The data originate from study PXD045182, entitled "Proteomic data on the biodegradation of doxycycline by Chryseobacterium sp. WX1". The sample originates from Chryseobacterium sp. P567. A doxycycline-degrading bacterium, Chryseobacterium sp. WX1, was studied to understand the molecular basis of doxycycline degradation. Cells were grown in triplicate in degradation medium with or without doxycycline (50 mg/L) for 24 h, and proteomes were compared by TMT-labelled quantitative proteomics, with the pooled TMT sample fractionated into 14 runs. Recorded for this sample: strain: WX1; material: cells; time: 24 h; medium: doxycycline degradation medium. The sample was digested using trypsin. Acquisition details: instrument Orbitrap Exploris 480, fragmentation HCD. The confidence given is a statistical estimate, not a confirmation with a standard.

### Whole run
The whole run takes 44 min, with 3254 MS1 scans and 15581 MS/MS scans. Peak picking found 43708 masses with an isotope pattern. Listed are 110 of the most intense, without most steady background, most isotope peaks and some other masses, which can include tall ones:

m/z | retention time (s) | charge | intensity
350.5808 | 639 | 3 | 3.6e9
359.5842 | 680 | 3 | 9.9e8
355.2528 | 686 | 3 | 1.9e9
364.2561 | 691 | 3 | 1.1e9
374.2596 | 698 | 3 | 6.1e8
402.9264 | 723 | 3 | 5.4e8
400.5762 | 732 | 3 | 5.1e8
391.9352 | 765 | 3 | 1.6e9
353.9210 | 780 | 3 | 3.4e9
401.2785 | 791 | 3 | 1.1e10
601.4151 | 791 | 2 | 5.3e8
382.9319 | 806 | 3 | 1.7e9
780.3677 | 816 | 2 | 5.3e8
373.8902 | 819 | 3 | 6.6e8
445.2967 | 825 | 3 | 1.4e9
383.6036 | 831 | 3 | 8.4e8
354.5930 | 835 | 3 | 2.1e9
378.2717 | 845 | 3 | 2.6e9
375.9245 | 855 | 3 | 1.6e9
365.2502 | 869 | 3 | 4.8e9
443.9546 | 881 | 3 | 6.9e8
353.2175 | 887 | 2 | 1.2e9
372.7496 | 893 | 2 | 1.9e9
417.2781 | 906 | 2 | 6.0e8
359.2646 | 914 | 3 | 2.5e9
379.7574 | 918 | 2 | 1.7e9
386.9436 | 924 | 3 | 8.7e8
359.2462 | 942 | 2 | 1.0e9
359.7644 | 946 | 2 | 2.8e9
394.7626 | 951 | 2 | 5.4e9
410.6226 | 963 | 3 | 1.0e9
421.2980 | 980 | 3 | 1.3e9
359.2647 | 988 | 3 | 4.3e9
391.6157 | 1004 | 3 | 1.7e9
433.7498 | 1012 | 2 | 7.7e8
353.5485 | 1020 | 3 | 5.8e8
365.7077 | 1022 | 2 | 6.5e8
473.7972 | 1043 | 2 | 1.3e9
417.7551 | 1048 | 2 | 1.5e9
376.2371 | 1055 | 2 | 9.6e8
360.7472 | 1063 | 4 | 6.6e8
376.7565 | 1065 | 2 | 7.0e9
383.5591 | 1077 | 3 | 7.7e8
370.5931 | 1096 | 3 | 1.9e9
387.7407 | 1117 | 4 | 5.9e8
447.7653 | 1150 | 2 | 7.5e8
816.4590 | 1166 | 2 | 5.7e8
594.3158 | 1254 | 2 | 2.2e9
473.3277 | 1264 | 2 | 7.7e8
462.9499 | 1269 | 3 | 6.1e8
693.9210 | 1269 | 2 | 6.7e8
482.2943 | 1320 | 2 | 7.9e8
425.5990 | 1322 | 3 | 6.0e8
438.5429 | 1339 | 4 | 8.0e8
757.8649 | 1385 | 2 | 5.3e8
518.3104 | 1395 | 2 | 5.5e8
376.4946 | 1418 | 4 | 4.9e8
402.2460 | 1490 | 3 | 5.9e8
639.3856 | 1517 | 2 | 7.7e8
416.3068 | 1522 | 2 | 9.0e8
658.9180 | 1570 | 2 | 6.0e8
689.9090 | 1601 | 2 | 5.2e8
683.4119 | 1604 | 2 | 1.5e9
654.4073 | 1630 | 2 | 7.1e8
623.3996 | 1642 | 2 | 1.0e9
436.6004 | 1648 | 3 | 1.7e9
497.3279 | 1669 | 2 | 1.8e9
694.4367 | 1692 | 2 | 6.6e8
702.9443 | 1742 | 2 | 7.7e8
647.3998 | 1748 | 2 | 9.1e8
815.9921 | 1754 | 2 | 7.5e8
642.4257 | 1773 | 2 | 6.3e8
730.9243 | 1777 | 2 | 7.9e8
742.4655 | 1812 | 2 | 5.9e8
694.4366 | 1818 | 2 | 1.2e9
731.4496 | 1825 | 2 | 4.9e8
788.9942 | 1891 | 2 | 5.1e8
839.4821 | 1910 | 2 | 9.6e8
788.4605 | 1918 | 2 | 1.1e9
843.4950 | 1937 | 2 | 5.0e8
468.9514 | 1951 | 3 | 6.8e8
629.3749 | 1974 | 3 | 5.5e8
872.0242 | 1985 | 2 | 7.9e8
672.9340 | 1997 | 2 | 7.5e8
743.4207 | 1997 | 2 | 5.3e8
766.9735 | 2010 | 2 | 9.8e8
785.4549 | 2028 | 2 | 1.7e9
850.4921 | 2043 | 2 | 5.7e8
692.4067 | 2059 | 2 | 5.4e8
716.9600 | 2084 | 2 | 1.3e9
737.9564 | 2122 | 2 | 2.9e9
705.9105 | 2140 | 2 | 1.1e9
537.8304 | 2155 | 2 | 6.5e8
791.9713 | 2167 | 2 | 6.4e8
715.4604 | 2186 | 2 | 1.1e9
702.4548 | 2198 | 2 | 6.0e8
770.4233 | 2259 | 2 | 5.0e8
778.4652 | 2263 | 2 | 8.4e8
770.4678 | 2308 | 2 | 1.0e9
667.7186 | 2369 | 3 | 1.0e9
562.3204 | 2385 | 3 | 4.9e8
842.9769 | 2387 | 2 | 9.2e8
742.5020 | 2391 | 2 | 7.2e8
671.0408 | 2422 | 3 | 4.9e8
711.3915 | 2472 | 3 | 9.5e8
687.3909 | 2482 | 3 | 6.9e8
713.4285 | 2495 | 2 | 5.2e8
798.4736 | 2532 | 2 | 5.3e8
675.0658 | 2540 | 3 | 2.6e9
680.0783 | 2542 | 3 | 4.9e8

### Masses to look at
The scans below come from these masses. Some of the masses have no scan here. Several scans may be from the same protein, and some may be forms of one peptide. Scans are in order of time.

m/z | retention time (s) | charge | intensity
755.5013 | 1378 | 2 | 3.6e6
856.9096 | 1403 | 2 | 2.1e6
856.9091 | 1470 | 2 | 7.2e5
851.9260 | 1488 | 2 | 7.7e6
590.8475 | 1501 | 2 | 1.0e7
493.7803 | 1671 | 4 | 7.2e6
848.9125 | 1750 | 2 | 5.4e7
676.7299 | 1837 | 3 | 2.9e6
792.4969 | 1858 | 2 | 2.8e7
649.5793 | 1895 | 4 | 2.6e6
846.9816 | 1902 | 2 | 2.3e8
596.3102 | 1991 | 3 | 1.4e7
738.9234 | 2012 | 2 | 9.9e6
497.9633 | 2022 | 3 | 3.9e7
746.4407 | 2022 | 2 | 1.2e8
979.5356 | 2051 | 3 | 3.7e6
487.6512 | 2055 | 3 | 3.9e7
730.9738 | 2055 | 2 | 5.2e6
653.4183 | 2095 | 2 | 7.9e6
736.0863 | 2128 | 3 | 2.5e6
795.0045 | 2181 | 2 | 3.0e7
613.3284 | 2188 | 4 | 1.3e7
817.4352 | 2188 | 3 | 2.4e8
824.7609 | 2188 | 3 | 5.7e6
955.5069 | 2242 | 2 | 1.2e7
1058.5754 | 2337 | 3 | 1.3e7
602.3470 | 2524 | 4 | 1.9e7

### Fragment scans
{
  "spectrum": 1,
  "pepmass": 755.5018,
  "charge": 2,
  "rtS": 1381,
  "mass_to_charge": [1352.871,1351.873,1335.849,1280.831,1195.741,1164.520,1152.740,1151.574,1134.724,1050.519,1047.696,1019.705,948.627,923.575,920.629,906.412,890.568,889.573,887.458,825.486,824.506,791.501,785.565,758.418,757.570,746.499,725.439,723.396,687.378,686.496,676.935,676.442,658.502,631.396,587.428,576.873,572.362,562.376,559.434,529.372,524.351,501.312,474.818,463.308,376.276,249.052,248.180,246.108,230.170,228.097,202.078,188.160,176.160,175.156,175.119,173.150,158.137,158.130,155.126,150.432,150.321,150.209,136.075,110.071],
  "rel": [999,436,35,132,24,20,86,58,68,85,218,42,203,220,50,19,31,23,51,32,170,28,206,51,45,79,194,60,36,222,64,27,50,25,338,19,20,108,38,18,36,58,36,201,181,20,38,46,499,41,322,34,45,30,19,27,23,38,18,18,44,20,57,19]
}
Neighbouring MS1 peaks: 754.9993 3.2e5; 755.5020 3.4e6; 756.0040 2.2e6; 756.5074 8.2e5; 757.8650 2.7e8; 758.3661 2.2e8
Matched peaks: 136.075 = immonium Y; 230.170 = whole tag; 376.276 = y1; 463.308 = y2; 474.818 = b4^2; 524.351 = b5^2; 559.434 = a1; 562.376 = y3; 587.428 = b1; 658.502 = a2; 686.496 = b2; 725.439 = y4; 746.499 = p-H2O^2; 757.570 = a3; 785.565 = b3; 824.506 = y5; 920.629 = a4; 923.575 = y6; 948.627 = b4; 1019.705 = a5; 1047.696 = b5; 1134.724 = b6
Best candidate: (tmt)-K(tmt)VVYVSK(tmt)
Reliability: 99%

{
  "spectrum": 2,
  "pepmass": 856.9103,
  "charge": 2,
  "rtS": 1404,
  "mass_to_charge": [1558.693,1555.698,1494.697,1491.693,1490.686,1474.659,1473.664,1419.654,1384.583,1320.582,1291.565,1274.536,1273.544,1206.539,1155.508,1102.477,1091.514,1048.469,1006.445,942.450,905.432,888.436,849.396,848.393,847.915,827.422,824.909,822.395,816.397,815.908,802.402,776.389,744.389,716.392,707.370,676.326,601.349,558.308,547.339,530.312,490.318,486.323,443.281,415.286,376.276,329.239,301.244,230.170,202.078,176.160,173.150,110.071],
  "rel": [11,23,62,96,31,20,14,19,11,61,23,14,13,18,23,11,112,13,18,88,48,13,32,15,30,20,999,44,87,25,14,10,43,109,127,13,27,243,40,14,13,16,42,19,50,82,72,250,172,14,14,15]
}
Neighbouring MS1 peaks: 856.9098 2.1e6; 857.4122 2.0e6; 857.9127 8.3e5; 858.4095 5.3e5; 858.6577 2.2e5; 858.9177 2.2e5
Matched peaks: 230.170 = whole tag; 301.244 = a1; 329.239 = b1; 376.276 = y1; 415.286 = a2; 443.281 = b2; 490.318 = y2; 530.312 = a3; 547.339 = y3; 558.308 = b3; 707.370 = y4; 716.392 = a4; 744.389 = b4; 822.395 = y5; 824.909 = p-CH4SO^2; 827.422 = b5-CH4SO; 848.393 = p-NH3^2; 905.432 = y6-CH4SO; 942.450 = b6-CH4SO; 1006.445 = b6; 1091.514 = y7-CH4SO; 1102.477 = b7-CH4SO; 1155.508 = y7; 1206.539 = y8-CH4SO; 1273.544 = b9-CH4SO; 1274.536 = b9-CH4SO 13C; 1320.582 = y9-CH4SO; 1384.583 = y9
Best candidate: (tmt)-VNDWM(ox)DC(cam)GNK(tmt)
Reliability: 99%

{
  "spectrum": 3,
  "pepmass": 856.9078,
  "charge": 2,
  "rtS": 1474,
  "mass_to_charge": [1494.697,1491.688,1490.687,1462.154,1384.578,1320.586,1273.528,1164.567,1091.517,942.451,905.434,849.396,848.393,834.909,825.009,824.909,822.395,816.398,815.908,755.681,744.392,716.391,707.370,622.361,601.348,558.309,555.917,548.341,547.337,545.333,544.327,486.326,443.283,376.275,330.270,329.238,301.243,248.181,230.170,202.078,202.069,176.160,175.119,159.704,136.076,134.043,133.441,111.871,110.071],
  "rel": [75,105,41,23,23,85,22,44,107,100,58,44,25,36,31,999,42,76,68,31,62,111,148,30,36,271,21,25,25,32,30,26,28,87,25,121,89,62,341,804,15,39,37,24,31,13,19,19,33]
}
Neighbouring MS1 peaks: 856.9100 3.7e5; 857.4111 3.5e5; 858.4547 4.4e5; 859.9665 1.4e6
The same precursor as scan 2. The peaks in common include that scan's b2, b3, b4, y1, y3, y4, y5 and y9.
Matched peaks: 230.170 = whole tag; 301.243 = a1; 329.238 = b1; 376.275 = y1; 443.283 = b2; 547.337 = y3; 558.309 = b3; 707.370 = y4; 716.391 = a4; 744.392 = b4; 822.395 = y5; 824.909 = p-CH4SO^2; 848.393 = p-NH3^2; 905.434 = y6-CH4SO; 942.451 = b6-CH4SO; 1091.517 = y7-CH4SO; 1320.586 = y9-CH4SO; 1384.578 = y9
Best candidate: (tmt)-VNDWM(ox)DC(cam)GNK(tmt)
Reliability: 99%

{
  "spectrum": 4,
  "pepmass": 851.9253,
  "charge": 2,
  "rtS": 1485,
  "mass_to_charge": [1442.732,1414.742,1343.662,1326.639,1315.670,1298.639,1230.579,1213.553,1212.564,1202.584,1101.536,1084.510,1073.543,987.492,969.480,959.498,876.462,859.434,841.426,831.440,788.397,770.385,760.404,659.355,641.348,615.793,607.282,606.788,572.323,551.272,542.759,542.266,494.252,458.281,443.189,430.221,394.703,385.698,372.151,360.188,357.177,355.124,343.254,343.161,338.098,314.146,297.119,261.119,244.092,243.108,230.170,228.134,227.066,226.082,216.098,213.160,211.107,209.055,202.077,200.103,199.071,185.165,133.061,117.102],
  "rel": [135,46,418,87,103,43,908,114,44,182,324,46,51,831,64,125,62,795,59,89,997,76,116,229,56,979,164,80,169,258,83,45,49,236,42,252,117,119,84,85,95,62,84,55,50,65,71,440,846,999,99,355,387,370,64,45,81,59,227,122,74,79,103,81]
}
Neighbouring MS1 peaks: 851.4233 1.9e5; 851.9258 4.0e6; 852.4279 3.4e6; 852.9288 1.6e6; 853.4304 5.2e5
Matched peaks: 133.061 = y1; 185.165 = int LV-CO; 200.103 = int AQ; 213.160 = int LV; 228.134 = int VQ; 230.170 = whole tag; 243.108 = y2-H2O; 244.092 = y2-NH3; 261.119 = y2; 314.146 = int AQN; 343.161 = y3-NH3; 343.254 = b1; 357.177 = int NEL; 360.188 = y3; 372.151 = int QNE; 443.189 = int EAQN; 458.281 = b2; 572.323 = b3; 641.348 = b4-H2O; 659.355 = b4; 760.404 = a5; 770.385 = b5-H2O; 788.397 = b5; 831.440 = a6; 841.426 = b6-H2O; 859.434 = b6; 959.498 = a7; 969.480 = b7-H2O; 987.492 = b7; 1073.543 = a8; 1084.510 = b8-NH3; 1101.536 = b8; 1202.584 = a9; 1212.564 = b9-H2O; 1213.553 = b9-NH3; 1230.579 = b9; 1315.670 = a10; 1326.639 = b10-NH3; 1343.662 = b10; 1414.742 = a11; 1442.732 = b11
Best candidate: (tmt)-LDNSEAQNELVQN
Reliability: 99%

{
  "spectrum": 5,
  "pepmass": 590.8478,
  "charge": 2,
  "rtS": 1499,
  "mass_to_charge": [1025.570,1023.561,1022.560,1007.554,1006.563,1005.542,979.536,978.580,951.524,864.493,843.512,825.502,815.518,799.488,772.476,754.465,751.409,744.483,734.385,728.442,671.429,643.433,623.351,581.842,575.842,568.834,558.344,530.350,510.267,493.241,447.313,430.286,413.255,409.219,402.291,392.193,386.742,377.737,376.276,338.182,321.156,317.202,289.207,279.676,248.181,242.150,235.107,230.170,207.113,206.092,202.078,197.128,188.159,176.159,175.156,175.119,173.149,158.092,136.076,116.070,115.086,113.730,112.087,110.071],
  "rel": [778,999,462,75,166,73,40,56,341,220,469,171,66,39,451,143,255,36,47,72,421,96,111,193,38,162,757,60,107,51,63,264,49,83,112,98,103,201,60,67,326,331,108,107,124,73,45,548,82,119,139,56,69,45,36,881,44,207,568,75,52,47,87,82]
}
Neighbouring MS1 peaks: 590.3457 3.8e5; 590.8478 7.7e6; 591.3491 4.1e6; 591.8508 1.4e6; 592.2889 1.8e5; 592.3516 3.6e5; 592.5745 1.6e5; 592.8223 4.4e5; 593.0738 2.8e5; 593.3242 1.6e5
Matched peaks: 112.087 = immonium R-NH3; 136.076 = immonium Y; 158.092 = y1-NH3; 175.119 = y1; 207.113 = int AY-CO; 230.170 = whole tag; 235.107 = int AY; 242.150 = int IQ; 289.207 = a1; 317.202 = b1; 321.156 = y2-NH3; 338.182 = y2; 392.193 = y3-NH3; 402.291 = a2; 409.219 = y3; 430.286 = b2; 493.241 = y4-NH3; 510.267 = y4; 530.350 = a3; 558.344 = b3; 581.842 = p-H2O^2; 623.351 = y5; 643.433 = a4; 671.429 = b4; 734.385 = y6-NH3; 744.483 = a5; 751.409 = y6; 754.465 = b5-H2O; 772.476 = b5; 815.518 = a6; 825.502 = b6-H2O; 843.512 = b6; 864.493 = y7
Best candidate: (tmt)-SIQITAYR
Reliability: 99%

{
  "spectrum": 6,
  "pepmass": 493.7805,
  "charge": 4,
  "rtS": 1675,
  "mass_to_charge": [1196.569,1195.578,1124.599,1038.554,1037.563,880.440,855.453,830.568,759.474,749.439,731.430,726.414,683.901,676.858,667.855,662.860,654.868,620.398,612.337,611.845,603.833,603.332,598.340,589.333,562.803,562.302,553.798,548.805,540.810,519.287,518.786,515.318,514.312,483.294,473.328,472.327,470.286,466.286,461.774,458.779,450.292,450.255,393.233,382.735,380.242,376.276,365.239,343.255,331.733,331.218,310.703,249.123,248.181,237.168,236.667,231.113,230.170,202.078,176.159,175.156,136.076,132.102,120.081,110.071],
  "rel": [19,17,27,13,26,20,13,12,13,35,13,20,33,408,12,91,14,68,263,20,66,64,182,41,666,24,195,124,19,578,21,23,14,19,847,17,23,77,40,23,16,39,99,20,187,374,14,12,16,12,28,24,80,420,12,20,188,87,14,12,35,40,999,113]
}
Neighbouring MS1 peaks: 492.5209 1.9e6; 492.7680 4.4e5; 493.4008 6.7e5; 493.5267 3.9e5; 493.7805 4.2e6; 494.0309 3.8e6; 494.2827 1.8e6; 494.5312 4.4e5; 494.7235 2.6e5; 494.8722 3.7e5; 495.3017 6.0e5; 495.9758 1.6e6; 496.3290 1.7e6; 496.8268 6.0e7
Matched peaks: 120.081 = immonium F; 136.076 = immonium Y; 230.170 = whole tag; 237.168 = y2^2; 310.703 = y3^2; 376.276 = y1; 380.242 = b3^2; 461.774 = b4^2; 473.328 = y2; 519.287 = b5^2; 553.798 = b6-H2O^2; 562.803 = b6^2; 603.332 = b7-H2O^2; 603.833 = b7-H2O^2 13C; 612.337 = b7^2; 620.398 = y3; 667.855 = b8-H2O^2; 676.858 = b8^2; 731.430 = y4-H2O; 749.439 = y4; 759.474 = b3; 1037.563 = b5; 1124.599 = b6
Best candidate: (tmt)-K(tmt)GDYDSVEFPK(tmt)
Reliability: 99%

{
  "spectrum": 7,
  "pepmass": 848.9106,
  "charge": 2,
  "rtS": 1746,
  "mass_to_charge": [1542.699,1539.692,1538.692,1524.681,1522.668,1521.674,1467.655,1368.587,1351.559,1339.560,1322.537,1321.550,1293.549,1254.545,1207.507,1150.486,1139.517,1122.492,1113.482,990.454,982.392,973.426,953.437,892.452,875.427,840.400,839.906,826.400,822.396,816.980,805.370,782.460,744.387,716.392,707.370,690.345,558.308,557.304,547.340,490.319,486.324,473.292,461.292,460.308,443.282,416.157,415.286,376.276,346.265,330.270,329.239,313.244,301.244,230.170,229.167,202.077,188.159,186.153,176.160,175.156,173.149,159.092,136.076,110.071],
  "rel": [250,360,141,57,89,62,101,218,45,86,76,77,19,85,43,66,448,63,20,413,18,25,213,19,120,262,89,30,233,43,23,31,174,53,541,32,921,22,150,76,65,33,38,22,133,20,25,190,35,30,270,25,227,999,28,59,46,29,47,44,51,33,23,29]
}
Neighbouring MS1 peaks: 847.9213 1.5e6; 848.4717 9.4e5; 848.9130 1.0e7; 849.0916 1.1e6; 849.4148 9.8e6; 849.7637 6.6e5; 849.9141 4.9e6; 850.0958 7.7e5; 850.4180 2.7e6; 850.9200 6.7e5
Compared with scan 3, the neutral mass is about 15.99 Da lighter. Shared peaks include that scan's b1, b2, b3, b4, y1, y3, y4 and y5. Shifted by that mass: scan 3's y9 to 1368.587.
Matched peaks: 159.092 = immonium W; 230.170 = whole tag; 301.244 = a1; 329.239 = b1; 376.276 = y1; 415.286 = a2; 416.157 = int NDW; 443.282 = b2; 473.292 = y2-NH3; 490.319 = y2; 547.340 = y3; 558.308 = b3; 690.345 = y4-NH3; 707.370 = y4; 716.392 = a4; 744.387 = b4; 805.370 = y5-NH3; 822.396 = y5; 839.906 = p-H2O^2; 840.400 = p-NH3^2; 875.427 = b5; 953.437 = y6; 973.426 = b6-NH3; 990.454 = b6; 1122.492 = y7-NH3; 1139.517 = y7; 1150.486 = b7; 1207.507 = b8; 1254.545 = y8; 1293.549 = a9; 1321.550 = b9; 1351.559 = y9-NH3; 1368.587 = y9
Best candidate: (tmt)-VNDWMDC(cam)GNK(tmt)
Reliability: 99%

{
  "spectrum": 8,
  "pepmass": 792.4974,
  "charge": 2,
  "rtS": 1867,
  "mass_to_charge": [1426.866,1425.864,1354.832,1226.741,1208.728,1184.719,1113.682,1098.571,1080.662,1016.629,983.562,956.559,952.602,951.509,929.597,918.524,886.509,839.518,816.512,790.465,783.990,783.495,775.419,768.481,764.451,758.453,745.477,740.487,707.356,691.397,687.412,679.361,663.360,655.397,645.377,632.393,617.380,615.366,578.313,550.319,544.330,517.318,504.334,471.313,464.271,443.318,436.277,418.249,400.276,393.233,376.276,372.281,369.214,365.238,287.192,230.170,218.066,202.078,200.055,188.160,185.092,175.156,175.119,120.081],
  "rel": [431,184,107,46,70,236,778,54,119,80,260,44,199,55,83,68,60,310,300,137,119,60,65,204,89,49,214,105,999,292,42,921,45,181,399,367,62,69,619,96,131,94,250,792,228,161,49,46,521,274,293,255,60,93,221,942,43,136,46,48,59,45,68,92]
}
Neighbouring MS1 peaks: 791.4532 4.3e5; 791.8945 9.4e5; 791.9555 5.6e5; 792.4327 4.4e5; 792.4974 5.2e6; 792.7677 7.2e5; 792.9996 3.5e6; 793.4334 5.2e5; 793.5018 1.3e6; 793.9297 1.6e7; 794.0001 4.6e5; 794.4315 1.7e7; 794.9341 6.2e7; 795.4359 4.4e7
Matched peaks: 185.092 = int PS; 230.170 = whole tag; 287.192 = b1; 369.214 = int LAPS; 372.281 = a2; 376.276 = y1; 400.276 = b2; 443.318 = a3; 471.313 = b3; 504.334 = y2; 615.366 = y3-NH3; 632.393 = y3; 655.397 = b5; 740.487 = a6; 745.477 = y4; 768.481 = b6; 783.495 = p-H2O^2; 783.990 = p-NH3^2; 816.512 = y5; 839.518 = b7; 929.597 = y6; 952.602 = b8; 1016.629 = y7; 1080.662 = b9; 1113.682 = y8; 1184.719 = y9; 1208.728 = b10
Best candidate: (tmt)-GLAPSIAIQQK(tmt)
Reliability: 99%

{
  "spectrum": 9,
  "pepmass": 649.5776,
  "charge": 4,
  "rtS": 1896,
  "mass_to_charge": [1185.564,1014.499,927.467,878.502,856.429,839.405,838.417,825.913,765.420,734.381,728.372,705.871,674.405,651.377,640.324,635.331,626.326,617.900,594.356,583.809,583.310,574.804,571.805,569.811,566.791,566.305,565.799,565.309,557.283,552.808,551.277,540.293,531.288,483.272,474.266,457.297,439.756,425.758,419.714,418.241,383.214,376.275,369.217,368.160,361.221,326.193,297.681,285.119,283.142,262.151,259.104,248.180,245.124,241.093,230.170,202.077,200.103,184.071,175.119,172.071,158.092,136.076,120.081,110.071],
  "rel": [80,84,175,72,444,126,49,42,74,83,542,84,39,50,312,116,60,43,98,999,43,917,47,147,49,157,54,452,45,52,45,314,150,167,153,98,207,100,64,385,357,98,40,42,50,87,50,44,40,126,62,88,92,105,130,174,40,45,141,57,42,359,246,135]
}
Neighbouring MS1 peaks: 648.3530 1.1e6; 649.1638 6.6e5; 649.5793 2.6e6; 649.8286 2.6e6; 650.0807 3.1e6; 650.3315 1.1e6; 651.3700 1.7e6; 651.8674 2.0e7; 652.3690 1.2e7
Matched peaks: 110.071 = immonium H; 120.081 = immonium F; 136.076 = immonium Y; 158.092 = y1-NH3; 172.071 = int GN; 175.119 = y1; 200.103 = int AQ; 230.170 = whole tag; 241.093 = int GNS-H2O; 259.104 = int GNS; 297.681 = b3^2; 326.193 = b4^2; 368.160 = int YFG; 383.214 = b5^2; 439.756 = b6^2; 457.297 = b2; 474.266 = b7-H2O^2; 483.272 = b7^2; 531.288 = b8-H2O^2; 540.293 = b8^2; 574.804 = b9-H2O^2; 583.809 = b9^2; 594.356 = b3; 651.377 = b4; 765.420 = b5; 878.502 = b6
Best candidate: (tmt)-INHGNLSNSM(ox)IGNSAQYFGVAR
Reliability: 85%
Not ruled out: none of these [15%]

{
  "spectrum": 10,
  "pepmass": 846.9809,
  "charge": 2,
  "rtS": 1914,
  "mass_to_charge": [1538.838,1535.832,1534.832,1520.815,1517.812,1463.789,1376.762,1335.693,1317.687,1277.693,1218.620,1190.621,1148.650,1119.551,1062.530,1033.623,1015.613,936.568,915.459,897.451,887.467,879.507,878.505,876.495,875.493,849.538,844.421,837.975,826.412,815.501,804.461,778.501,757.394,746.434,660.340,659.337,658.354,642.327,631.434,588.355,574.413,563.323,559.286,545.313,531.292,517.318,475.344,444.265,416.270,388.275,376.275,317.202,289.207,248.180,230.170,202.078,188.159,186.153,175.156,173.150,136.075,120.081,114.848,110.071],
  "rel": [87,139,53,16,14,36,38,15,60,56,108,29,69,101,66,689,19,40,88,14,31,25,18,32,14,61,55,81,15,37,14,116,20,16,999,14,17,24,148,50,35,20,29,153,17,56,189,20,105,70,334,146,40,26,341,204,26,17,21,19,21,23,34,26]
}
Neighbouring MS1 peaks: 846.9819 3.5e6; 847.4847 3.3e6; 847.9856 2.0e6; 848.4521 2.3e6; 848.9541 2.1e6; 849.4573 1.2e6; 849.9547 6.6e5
Matched peaks: 120.081 = immonium F; 230.170 = whole tag; 289.207 = a1; 317.202 = b1; 376.275 = y1; 388.275 = a2; 416.270 = b2; 475.344 = y2; 517.318 = y8^2; 545.313 = b3; 559.286 = int PSAFGV; 574.413 = y3; 631.434 = y4; 642.327 = b4-H2O; 660.340 = b4; 757.394 = b5; 778.501 = y5; 826.412 = b6-H2O; 837.975 = p-H2O^2; 844.421 = b6; 849.538 = y6; 887.467 = a7; 897.451 = b7-H2O; 915.459 = b7; 936.568 = y7; 1015.613 = y8-H2O; 1033.623 = y8; 1062.530 = b8; 1119.551 = b9; 1148.650 = y9; 1190.621 = a10; 1218.620 = b10; 1277.693 = y10; 1317.687 = b11; 1376.762 = y11
Best candidate: (tmt)-SVEDPSAFGVVK(tmt)
Reliability: 99%

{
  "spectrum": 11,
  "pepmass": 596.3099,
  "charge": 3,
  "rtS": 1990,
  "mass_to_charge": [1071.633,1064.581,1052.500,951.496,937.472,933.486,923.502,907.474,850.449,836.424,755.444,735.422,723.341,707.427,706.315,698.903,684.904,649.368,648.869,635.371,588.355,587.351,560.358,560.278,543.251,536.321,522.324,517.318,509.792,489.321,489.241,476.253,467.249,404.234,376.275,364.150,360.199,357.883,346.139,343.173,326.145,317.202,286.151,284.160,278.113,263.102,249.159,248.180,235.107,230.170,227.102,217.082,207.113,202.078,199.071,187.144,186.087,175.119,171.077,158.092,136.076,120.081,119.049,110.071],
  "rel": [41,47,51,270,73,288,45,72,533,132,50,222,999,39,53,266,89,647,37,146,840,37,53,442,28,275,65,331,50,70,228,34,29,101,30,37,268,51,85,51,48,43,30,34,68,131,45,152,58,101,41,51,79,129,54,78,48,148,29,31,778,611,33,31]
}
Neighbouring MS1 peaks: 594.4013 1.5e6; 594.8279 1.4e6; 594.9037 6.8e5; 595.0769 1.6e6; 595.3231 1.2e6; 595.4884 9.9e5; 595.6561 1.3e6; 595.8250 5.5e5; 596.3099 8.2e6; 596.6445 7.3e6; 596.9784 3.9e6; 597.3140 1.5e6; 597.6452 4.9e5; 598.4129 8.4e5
Matched peaks: 120.081 = immonium F; 136.076 = immonium Y; 158.092 = y1-NH3; 175.119 = y1; 186.087 = int GQ; 199.071 = int DT-H2O; 207.113 = int YA-CO; 217.082 = int DT; 230.170 = whole tag; 235.107 = int YA; 263.102 = int FD; 286.151 = y2-NH3; 317.202 = b1; 343.173 = y3-NH3; 346.139 = int FDT-H2O; 360.199 = y3; 364.150 = int FDT; 404.234 = b2; 489.241 = y4; 489.321 = a3; 517.318 = b3; 543.251 = y5-NH3; 560.278 = y5; 560.358 = a4; 588.355 = b4; 706.315 = y6-NH3; 707.427 = a5; 723.341 = y6; 735.422 = b5; 836.424 = y7; 850.449 = b6; 923.502 = a7; 933.486 = b7-H2O; 937.472 = y8; 951.496 = b7; 1052.500 = y9; 1064.581 = b8
Best candidate: (tmt)-SSLAFDTIYAEGQR
Reliability: 99%

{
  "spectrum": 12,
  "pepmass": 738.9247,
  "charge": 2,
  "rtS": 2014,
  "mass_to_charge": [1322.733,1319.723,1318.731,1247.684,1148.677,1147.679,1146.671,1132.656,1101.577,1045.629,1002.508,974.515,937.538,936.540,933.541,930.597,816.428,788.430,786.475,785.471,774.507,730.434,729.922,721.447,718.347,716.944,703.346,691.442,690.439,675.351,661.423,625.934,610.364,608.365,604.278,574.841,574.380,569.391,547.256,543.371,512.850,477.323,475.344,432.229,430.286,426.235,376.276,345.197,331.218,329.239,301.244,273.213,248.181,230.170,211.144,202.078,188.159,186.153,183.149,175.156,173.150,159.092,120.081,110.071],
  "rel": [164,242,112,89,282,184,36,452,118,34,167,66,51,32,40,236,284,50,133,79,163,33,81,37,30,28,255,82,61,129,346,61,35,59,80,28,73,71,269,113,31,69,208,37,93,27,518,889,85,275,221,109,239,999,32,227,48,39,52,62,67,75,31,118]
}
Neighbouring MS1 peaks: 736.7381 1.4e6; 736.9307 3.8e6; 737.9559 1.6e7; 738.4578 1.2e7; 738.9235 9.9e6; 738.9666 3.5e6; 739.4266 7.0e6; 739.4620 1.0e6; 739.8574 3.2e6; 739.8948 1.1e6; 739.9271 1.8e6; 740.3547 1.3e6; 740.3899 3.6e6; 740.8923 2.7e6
Matched peaks: 159.092 = immonium W; 230.170 = whole tag; 345.197 = b1; 376.276 = y1; 432.229 = b2; 475.344 = y2; 547.256 = b3; 604.278 = b4; 661.423 = y3; 675.351 = a5; 703.346 = b5; 729.922 = p-H2O^2; 774.507 = y4; 788.430 = a6; 816.428 = b6; 930.597 = y6; 974.515 = a7; 1002.508 = b7; 1045.629 = y7; 1101.577 = b8; 1132.656 = y8
Best candidate: (tmt)-N(deam)SDGVIWVK(tmt)
Reliability: 99%

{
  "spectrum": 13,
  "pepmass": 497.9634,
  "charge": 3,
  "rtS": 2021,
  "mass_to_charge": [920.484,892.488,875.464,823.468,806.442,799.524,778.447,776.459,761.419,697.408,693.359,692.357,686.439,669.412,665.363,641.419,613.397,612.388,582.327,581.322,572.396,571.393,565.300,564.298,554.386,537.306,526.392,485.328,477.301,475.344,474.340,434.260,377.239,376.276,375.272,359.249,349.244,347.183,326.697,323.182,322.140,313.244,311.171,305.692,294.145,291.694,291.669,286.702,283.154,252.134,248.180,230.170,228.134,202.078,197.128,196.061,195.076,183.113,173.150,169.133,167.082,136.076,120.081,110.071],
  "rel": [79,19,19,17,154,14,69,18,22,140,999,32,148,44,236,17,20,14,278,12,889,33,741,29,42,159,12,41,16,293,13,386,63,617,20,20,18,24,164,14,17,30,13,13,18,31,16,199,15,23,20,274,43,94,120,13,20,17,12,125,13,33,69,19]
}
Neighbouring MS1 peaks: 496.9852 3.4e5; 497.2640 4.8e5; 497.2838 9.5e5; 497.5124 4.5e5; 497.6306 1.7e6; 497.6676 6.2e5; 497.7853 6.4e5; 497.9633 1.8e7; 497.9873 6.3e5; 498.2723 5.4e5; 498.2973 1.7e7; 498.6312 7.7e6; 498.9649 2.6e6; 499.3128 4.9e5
Matched peaks: 120.081 = immonium F; 169.133 = int PV-CO; 197.128 = int PV; 228.134 = int IN; 230.170 = whole tag; 286.702 = y3^2; 311.171 = int NPV; 349.244 = a1; 359.249 = y1-NH3; 376.276 = y1; 377.239 = b1; 434.260 = b2; 475.344 = y2; 537.306 = a3; 554.386 = y3-H2O; 565.300 = b3; 572.396 = y3; 665.363 = a4; 669.412 = y4-NH3; 686.439 = y4; 693.359 = b4; 778.447 = a5; 799.524 = y5; 806.442 = b5; 892.488 = a6; 920.484 = b6
Best candidate: (tmt)-FGMQINPVK(tmt)
Reliability: 99%

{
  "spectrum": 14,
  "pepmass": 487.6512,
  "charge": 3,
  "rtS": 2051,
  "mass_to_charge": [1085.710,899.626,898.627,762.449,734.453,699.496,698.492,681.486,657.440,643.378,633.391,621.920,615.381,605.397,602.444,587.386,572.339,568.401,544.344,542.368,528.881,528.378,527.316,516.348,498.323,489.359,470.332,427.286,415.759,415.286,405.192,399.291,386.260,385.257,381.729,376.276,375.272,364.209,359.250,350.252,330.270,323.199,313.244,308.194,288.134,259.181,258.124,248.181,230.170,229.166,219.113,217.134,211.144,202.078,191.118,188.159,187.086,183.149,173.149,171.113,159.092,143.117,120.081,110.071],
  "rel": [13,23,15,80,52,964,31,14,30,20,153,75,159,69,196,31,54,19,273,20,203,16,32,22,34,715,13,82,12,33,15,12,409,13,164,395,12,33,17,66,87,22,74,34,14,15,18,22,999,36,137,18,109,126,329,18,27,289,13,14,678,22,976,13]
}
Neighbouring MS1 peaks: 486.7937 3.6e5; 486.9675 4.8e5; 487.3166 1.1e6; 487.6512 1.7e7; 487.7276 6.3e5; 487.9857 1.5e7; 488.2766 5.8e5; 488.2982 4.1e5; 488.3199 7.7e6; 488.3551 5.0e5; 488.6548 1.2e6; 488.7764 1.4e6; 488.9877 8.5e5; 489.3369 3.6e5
Matched peaks: 120.081 = immonium F; 159.092 = immonium W; 183.149 = int PI-CO; 191.118 = a2; 211.144 = int PI; 219.113 = b2; 230.170 = whole tag; 258.124 = int AW; 350.252 = y4^2; 359.250 = y1-NH3; 376.276 = y1; 381.729 = b4^2; 405.192 = b3; 489.359 = y2; 516.348 = int WK(tmt)-CO; 528.881 = y5^2; 544.344 = int WK(tmt); 568.401 = int K(tmt)PI; 602.444 = y3; 615.381 = int AWK(tmt); 621.920 = y6^2; 657.440 = y7^2; 681.486 = y4-H2O; 699.496 = y4; 734.453 = a4; 762.449 = b4
Best candidate: FAWK(tmt)PILK(tmt)
Reliability: 99%

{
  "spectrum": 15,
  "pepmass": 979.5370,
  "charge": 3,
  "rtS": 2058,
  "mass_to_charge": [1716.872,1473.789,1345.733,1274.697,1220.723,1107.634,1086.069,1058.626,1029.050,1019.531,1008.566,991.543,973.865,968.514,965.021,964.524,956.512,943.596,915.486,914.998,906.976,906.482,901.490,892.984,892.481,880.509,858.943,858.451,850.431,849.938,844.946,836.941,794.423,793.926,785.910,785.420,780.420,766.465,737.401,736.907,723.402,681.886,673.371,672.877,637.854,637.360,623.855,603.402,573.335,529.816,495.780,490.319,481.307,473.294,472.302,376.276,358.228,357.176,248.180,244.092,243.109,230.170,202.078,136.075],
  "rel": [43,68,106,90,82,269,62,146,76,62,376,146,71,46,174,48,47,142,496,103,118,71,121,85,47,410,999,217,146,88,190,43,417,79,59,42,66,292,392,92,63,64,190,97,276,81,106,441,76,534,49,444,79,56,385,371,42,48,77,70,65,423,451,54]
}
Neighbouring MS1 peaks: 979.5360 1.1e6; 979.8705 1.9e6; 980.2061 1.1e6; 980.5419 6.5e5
Matched peaks: 136.075 = immonium Y; 230.170 = whole tag; 243.109 = int QN; 244.092 = int NE; 357.176 = int NEL; 358.228 = b1; 376.276 = y1; 472.302 = b4^2; 473.294 = y2-NH3; 490.319 = y2; 529.816 = b5^2; 573.335 = b6^2; 603.402 = y3; 637.854 = b7^2; 673.371 = b8^2; 723.402 = y10-H2O^2; 737.401 = b9^2; 766.465 = y4; 785.420 = b10-H2O^2; 785.910 = b10-NH3^2; 794.423 = b10^2; 849.938 = b11-H2O^2; 850.431 = b11-NH3^2; 858.943 = b11^2; 880.509 = y5; 906.482 = b12-H2O^2; 906.976 = b12-NH3^2; 915.486 = b12^2; 943.596 = b4; 956.512 = b13-NH3^2; 965.021 = b13^2; 973.865 = p-NH3^3; 991.543 = y6-NH3; 1008.566 = y6; 1029.050 = b14^2; 1058.626 = b5; 1086.069 = b15^2; 1107.634 = y7; 1220.723 = y8; 1274.697 = b7; 1345.733 = b8; 1473.789 = b9; 1716.872 = b11
Best candidate: (tmt)-QK(tmt)LDN(deam)SEAQNELVQNYLNK(tmt)
Reliability: 99%

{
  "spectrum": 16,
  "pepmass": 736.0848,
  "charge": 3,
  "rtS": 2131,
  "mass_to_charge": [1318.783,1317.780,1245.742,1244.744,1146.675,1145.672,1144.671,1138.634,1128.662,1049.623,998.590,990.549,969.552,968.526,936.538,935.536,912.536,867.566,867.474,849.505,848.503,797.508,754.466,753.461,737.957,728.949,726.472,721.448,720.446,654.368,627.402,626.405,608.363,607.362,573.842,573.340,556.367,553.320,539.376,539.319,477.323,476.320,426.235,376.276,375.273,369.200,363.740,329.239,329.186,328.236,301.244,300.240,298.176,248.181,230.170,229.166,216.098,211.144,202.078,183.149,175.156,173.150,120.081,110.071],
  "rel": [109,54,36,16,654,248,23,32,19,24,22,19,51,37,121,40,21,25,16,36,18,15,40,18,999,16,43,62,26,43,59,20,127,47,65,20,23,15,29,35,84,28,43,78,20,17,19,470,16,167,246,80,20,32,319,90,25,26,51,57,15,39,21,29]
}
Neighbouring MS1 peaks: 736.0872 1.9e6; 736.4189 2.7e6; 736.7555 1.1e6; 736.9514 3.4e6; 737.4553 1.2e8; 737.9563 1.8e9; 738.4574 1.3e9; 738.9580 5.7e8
Matched peaks: 110.071 = immonium H; 230.170 = whole tag; 301.244 = a1; 329.239 = b1; 369.200 = y3; 553.320 = y5; 556.367 = b3; 627.402 = b4; 654.368 = y6; 726.472 = b5; 797.508 = b6; 867.474 = y8; 912.536 = b7; 968.526 = y9; 969.552 = b8; 1138.634 = y11
Best candidate: (tmt)-VVQAVADGVGLTNVTAIHGR
Reliability: 99%

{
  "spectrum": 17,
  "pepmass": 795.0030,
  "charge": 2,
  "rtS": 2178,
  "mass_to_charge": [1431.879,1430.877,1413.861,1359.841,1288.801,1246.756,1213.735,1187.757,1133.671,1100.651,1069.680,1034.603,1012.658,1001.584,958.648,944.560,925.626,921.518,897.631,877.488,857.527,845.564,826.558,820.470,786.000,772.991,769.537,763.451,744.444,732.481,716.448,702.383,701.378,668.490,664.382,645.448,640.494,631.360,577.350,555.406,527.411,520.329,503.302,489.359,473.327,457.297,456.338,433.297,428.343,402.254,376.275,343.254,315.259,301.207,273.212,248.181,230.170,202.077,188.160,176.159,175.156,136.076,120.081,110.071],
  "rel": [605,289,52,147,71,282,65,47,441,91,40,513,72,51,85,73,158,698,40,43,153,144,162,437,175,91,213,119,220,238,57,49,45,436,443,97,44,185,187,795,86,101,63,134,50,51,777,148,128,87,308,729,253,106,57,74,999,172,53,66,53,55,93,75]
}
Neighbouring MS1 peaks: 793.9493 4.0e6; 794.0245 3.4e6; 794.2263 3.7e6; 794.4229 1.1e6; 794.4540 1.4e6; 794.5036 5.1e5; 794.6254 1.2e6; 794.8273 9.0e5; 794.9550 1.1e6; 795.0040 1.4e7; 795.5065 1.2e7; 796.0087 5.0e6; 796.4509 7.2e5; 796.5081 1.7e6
Matched peaks: 230.170 = whole tag; 315.259 = a1; 343.254 = b1; 376.275 = y1; 428.343 = a2; 433.297 = y2; 456.338 = b2; 503.302 = y3-NH3; 520.329 = y3; 527.411 = a3; 555.406 = b3; 577.350 = y4; 640.494 = a4; 664.382 = y5; 668.490 = b4; 763.451 = y6; 769.537 = b5; 786.000 = p-H2O^2; 820.470 = y7; 826.558 = b6; 897.631 = a7; 921.518 = y8; 925.626 = b7; 1012.658 = b8; 1034.603 = y9; 1069.680 = b9; 1133.671 = y10; 1213.735 = b11; 1246.756 = y11
Best candidate: (tmt)-LIVITGVSGSGK(tmt)
Reliability: 99%

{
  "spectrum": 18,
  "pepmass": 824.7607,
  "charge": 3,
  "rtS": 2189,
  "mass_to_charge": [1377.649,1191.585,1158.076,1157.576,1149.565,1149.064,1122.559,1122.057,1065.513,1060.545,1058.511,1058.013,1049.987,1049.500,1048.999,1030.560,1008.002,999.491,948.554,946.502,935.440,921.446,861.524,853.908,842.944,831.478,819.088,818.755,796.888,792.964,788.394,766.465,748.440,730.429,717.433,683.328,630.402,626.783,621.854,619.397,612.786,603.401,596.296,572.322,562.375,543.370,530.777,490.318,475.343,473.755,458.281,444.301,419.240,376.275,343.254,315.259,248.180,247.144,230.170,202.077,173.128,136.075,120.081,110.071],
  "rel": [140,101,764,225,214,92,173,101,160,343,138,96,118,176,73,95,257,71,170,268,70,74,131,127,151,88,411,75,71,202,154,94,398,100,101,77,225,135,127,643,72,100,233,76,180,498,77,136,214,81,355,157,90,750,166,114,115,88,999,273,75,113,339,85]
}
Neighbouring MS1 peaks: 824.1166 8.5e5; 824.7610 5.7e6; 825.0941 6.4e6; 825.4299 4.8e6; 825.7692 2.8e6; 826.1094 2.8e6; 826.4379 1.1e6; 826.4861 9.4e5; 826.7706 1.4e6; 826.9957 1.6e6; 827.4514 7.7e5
Matched peaks: none made
Best candidate: unassigned

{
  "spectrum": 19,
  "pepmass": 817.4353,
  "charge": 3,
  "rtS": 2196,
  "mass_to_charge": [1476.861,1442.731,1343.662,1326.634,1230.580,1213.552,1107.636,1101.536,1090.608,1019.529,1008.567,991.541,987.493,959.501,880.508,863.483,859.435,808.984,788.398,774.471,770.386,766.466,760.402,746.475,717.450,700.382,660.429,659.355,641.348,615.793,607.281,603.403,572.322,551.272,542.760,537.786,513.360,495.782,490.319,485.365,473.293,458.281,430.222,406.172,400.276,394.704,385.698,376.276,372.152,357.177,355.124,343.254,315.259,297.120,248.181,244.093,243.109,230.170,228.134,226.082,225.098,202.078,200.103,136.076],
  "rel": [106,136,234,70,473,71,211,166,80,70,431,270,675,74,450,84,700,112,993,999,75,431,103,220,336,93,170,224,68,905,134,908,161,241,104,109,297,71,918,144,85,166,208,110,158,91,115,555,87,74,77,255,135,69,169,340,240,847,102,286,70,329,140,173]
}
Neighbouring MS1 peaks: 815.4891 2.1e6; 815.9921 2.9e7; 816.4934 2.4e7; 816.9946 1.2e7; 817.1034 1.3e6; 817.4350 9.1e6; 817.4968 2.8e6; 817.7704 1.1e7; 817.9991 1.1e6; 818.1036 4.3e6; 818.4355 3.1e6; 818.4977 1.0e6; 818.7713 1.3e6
Relative to scan 4, this peptide measures about 747.45 Da heavier. Shared peaks include scan 4's b4, b5, b6, b7, b8, b9, b10 and b11. Moved by the same mass: scan 4's y1 to 880.508 (y5 here), y2 to 1008.567 (y6 here), y3 to 1107.636 (y7 here).
Matched peaks: 136.076 = immonium Y; 200.103 = int AQ; 226.082 = int NE-H2O; 228.134 = int VQ; 230.170 = whole tag; 243.109 = int QN; 244.093 = int NE; 315.259 = a1; 343.254 = b1; 357.177 = int NEL; 372.152 = int QNE; 376.276 = y1; 406.172 = int QNY; 458.281 = b2; 473.293 = y2-NH3; 490.319 = y2; 572.322 = b3; 603.403 = y3; 641.348 = b4-H2O; 659.355 = b4; 760.402 = a5; 766.466 = y4; 770.386 = b5-H2O; 788.398 = b5; 859.435 = b6; 863.483 = y5-NH3; 880.508 = y5; 959.501 = a7; 987.493 = b7; 991.541 = y6-NH3; 1008.567 = y6; 1090.608 = y7-NH3; 1101.536 = b8; 1107.636 = y7; 1213.552 = b9-NH3; 1230.580 = b9; 1326.634 = b10-NH3; 1343.662 = b10; 1442.731 = b11
Best candidate: (tmt)-LDNSEAQNELVQNYLNK(tmt)
Reliability: 99%

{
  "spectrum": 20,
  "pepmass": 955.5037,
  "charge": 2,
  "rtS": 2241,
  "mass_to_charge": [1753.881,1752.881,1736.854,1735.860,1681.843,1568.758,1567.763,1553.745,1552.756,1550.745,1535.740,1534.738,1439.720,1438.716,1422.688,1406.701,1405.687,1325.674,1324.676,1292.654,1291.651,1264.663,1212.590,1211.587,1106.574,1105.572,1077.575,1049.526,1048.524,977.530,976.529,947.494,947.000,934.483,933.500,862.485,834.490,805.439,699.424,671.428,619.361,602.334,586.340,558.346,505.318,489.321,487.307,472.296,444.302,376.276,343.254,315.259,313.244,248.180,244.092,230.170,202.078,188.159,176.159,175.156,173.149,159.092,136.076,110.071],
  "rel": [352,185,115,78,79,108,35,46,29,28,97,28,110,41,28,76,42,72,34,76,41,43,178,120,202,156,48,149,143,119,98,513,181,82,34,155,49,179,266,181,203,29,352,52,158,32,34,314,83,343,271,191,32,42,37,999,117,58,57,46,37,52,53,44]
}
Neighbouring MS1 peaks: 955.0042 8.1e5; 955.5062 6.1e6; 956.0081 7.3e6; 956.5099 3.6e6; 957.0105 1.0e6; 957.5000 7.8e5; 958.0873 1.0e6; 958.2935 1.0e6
Matched peaks: 136.076 = immonium Y; 159.092 = immonium W; 230.170 = whole tag; 244.092 = int EN; 315.259 = a1; 343.254 = b1; 376.276 = y1; 444.302 = a2; 472.296 = b2; 487.307 = y2-H2O; 505.318 = y2; 558.346 = a3; 586.340 = b3; 602.334 = y3-NH3; 619.361 = y3; 671.428 = a4; 699.424 = b4; 805.439 = y4; 834.490 = a5; 862.485 = b5; 934.483 = y5; 947.000 = p-NH3^2; 976.529 = b6; 977.530 = b6 13C; 1048.524 = y6; 1049.526 = y6 13C; 1077.575 = a7; 1105.572 = b7; 1106.574 = b7 13C; 1211.587 = y7; 1212.590 = y7 13C; 1291.651 = b8; 1324.676 = y8; 1405.687 = b9; 1438.716 = y9; 1534.738 = b10; 1567.763 = y10
Best candidate: (tmt)-LENLYNEWNEK(tmt)
Reliability: 99%

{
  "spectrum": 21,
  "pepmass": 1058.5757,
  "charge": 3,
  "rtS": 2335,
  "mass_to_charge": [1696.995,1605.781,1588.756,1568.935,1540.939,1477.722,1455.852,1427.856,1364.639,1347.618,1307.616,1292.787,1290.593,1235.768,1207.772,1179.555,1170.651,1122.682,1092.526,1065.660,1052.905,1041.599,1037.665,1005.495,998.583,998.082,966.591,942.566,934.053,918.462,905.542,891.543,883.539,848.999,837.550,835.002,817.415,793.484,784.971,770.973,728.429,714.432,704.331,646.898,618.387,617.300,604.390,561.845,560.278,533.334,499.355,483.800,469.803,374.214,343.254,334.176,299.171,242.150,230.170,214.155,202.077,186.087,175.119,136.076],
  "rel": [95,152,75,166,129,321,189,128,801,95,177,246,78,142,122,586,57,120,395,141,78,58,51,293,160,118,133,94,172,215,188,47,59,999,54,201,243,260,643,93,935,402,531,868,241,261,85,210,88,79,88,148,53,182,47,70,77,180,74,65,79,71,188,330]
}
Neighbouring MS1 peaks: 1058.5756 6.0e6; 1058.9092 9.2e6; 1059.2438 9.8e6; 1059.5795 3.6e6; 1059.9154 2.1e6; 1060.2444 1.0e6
Matched peaks: 136.076 = immonium Y; 175.119 = y1; 186.087 = int GQ; 214.155 = int LQ-CO; 230.170 = whole tag; 242.150 = int LQ; 299.171 = int QLG; 334.176 = int LGY; 343.254 = b1; 374.214 = y3; 483.800 = b6^2; 499.355 = b2; 533.334 = b7^2; 560.278 = y5; 561.845 = b8^2; 617.300 = y6; 618.387 = b9^2; 646.898 = b10^2; 704.331 = y7; 728.429 = b11^2; 784.971 = b12^2; 817.415 = y8; 837.550 = b5; 848.999 = b13^2; 905.542 = b14^2; 918.462 = y9; 934.053 = b15^2; 966.591 = b6; 998.082 = b16^2; 998.583 = b16^2 13C; 1005.495 = y10; 1037.665 = a7; 1041.599 = b17^2; 1052.905 = p-NH3^3; 1065.660 = b7; 1092.526 = y11; 1122.682 = b8; 1170.651 = b20-NH3^2; 1179.555 = y12; 1207.772 = a9; 1235.768 = b9; 1290.593 = y13-NH3; 1292.787 = b10; 1307.616 = y13; 1347.618 = y14-NH3; 1364.639 = y14; 1427.856 = a11; 1455.852 = b11; 1477.722 = y15; 1540.939 = a12; 1568.935 = b12; 1588.756 = y16-NH3; 1605.781 = y16; 1696.995 = b13
Best candidate: (tmt)-LRPLQEVGLGYLQLGQSSSTLSGGEAQR
Reliability: 99%

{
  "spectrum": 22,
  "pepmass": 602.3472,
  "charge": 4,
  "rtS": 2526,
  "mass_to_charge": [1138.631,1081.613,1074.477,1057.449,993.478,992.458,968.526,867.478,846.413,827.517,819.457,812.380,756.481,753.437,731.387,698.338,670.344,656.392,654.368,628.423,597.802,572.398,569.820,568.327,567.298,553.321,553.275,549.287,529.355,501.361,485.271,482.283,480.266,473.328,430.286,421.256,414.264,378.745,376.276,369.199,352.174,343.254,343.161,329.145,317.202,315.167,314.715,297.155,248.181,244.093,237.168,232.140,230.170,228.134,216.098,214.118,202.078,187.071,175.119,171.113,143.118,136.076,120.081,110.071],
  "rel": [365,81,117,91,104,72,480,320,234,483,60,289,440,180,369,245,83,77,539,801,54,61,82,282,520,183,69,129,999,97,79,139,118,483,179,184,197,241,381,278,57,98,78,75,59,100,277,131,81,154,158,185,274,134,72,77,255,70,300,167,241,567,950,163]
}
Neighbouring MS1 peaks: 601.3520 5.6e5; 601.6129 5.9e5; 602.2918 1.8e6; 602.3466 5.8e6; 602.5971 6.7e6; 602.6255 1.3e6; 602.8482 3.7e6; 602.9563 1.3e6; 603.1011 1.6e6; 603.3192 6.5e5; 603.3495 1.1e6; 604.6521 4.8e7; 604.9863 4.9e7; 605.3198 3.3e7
Relative to scan 16, this peptide measures about 200.13 Da heavier. Recurring here: that scan's y3, y5, y6, y8, y9 and y11. Moved by the same mass: that scan's b1 to 529.355 (b3 here), b3 to 756.481 (b5 here), b4 to 827.517 (b6 here).
Matched peaks: 110.071 = immonium H; 143.118 = int AV-CO; 171.113 = int AV; 175.119 = y1; 187.071 = int AD; 214.118 = int NV; 216.098 = int TN; 228.134 = int VQ; 230.170 = whole tag; 232.140 = y2; 244.093 = int ADG; 297.155 = int TNV-H2O; 315.167 = int TNV; 329.145 = int DGVG; 343.161 = int VADG; 343.254 = b1; 352.174 = y3-NH3; 369.199 = y3; 430.286 = b2; 482.283 = y4; 501.361 = a3; 529.355 = b3; 553.321 = y5; 569.820 = y11^2; 628.423 = b4; 654.368 = y6; 753.437 = y7; 756.481 = b5; 827.517 = b6; 867.478 = y8; 968.526 = y9; 1081.613 = y10; 1138.631 = y11
Best candidate: (tmt)-ISVVQAVADGVGLTNVTAIHGR
Reliability: 99%

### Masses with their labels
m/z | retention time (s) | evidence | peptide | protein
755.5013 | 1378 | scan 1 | (tmt)-K(tmt)VVYVSK(tmt) | rsmG
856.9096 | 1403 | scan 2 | (tmt)-VNDWM(ox)DC(cam)GNK(tmt) | Nucleotidyltransferase (A0A411DSG1)
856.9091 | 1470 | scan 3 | (tmt)-VNDWM(ox)DC(cam)GNK(tmt) | Nucleotidyltransferase (A0A411DSG1)
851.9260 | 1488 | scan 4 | (tmt)-LDNSEAQNELVQN | atpF
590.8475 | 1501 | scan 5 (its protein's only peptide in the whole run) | (tmt)-SIQITAYR | ppk1 (rests on one peptide)
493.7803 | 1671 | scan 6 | (tmt)-K(tmt)GDYDSVEFPK(tmt) | uvrA
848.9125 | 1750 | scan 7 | (tmt)-VNDWMDC(cam)GNK(tmt) | Nucleotidyltransferase (A0A411DSG1)
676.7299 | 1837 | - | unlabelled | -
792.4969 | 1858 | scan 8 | (tmt)-GLAPSIAIQQK(tmt) | uvrA
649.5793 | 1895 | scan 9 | (tmt)-INHGNLSNSM(ox)IGNSAQYFGVAR | Nucleotidyltransferase (A0A411DSG1)
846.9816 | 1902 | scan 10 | (tmt)-SVEDPSAFGVVK(tmt) | Nucleotidyltransferase (A0A411DSG1)
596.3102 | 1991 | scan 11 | (tmt)-SSLAFDTIYAEGQR | uvrA
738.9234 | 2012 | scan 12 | (tmt)-N(deam)SDGVIWVK(tmt) | Nucleotidyltransferase (A0A411DSG1)
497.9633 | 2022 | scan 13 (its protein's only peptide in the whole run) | (tmt)-FGMQINPVK(tmt) | MBL fold metallo-hydrolase (A0A411DK82) (rests on one peptide)
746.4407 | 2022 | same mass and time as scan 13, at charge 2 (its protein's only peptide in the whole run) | (tmt)-FGMQINPVK(tmt) | MBL fold metallo-hydrolase (A0A411DK82) (rests on one peptide)
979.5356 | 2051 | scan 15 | (tmt)-QK(tmt)LDN(deam)SEAQNELVQNYLNK(tmt) | atpF
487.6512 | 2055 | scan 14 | FAWK(tmt)PILK(tmt) | atpF
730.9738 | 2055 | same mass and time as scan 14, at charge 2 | FAWK(tmt)PILK(tmt) | atpF
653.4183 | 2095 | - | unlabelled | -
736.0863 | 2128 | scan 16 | (tmt)-VVQAVADGVGLTNVTAIHGR | rsmG
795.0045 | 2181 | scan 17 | (tmt)-LIVITGVSGSGK(tmt) | uvrA
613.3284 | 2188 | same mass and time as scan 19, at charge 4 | (tmt)-LDNSEAQNELVQNYLNK(tmt) | atpF
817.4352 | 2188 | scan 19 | (tmt)-LDNSEAQNELVQNYLNK(tmt) | atpF
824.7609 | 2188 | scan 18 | unlabelled | -
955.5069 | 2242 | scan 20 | (tmt)-LENLYNEWNEK(tmt) | rsmG
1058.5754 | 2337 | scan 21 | (tmt)-LRPLQEVGLGYLQLGQSSSTLSGGEAQR | uvrA
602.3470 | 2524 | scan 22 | (tmt)-ISVVQAVADGVGLTNVTAIHGR | rsmG

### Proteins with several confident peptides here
- Scans 1, 16, 20 and 22: 4 peptides of Ribosomal RNA small subunit methyltransferase G (rsmG, A0A411DT92, Chryseobacterium indologenes). These scans cover residues 24-34, 102-123 and 200-206 of its 211 residues.
- Scans 2, 3, 7, 9, 10 and 12: 4 peptides of Nucleotidyltransferase (EU348_19880, A0A411DSG1, Chryseobacterium indologenes). These scans cover residues 122-142, 216-225 and 302-323 of its 338 residues.
- Scans 4, 14, 15 and 19: 4 peptides of ATP synthase subunit b (atpF, A0A411DIA0, Chryseobacterium indologenes). These scans cover residues 29-36 and 143-161 of its 165 residues.
- Scans 6, 8, 11, 17 and 21: 5 peptides of UvrABC system protein A (uvrA, A0AAD0YZV7, Chryseobacterium indologenes). These scans cover residues 35-60, 87-97, 654-664 and 797-824 of its 930 residues.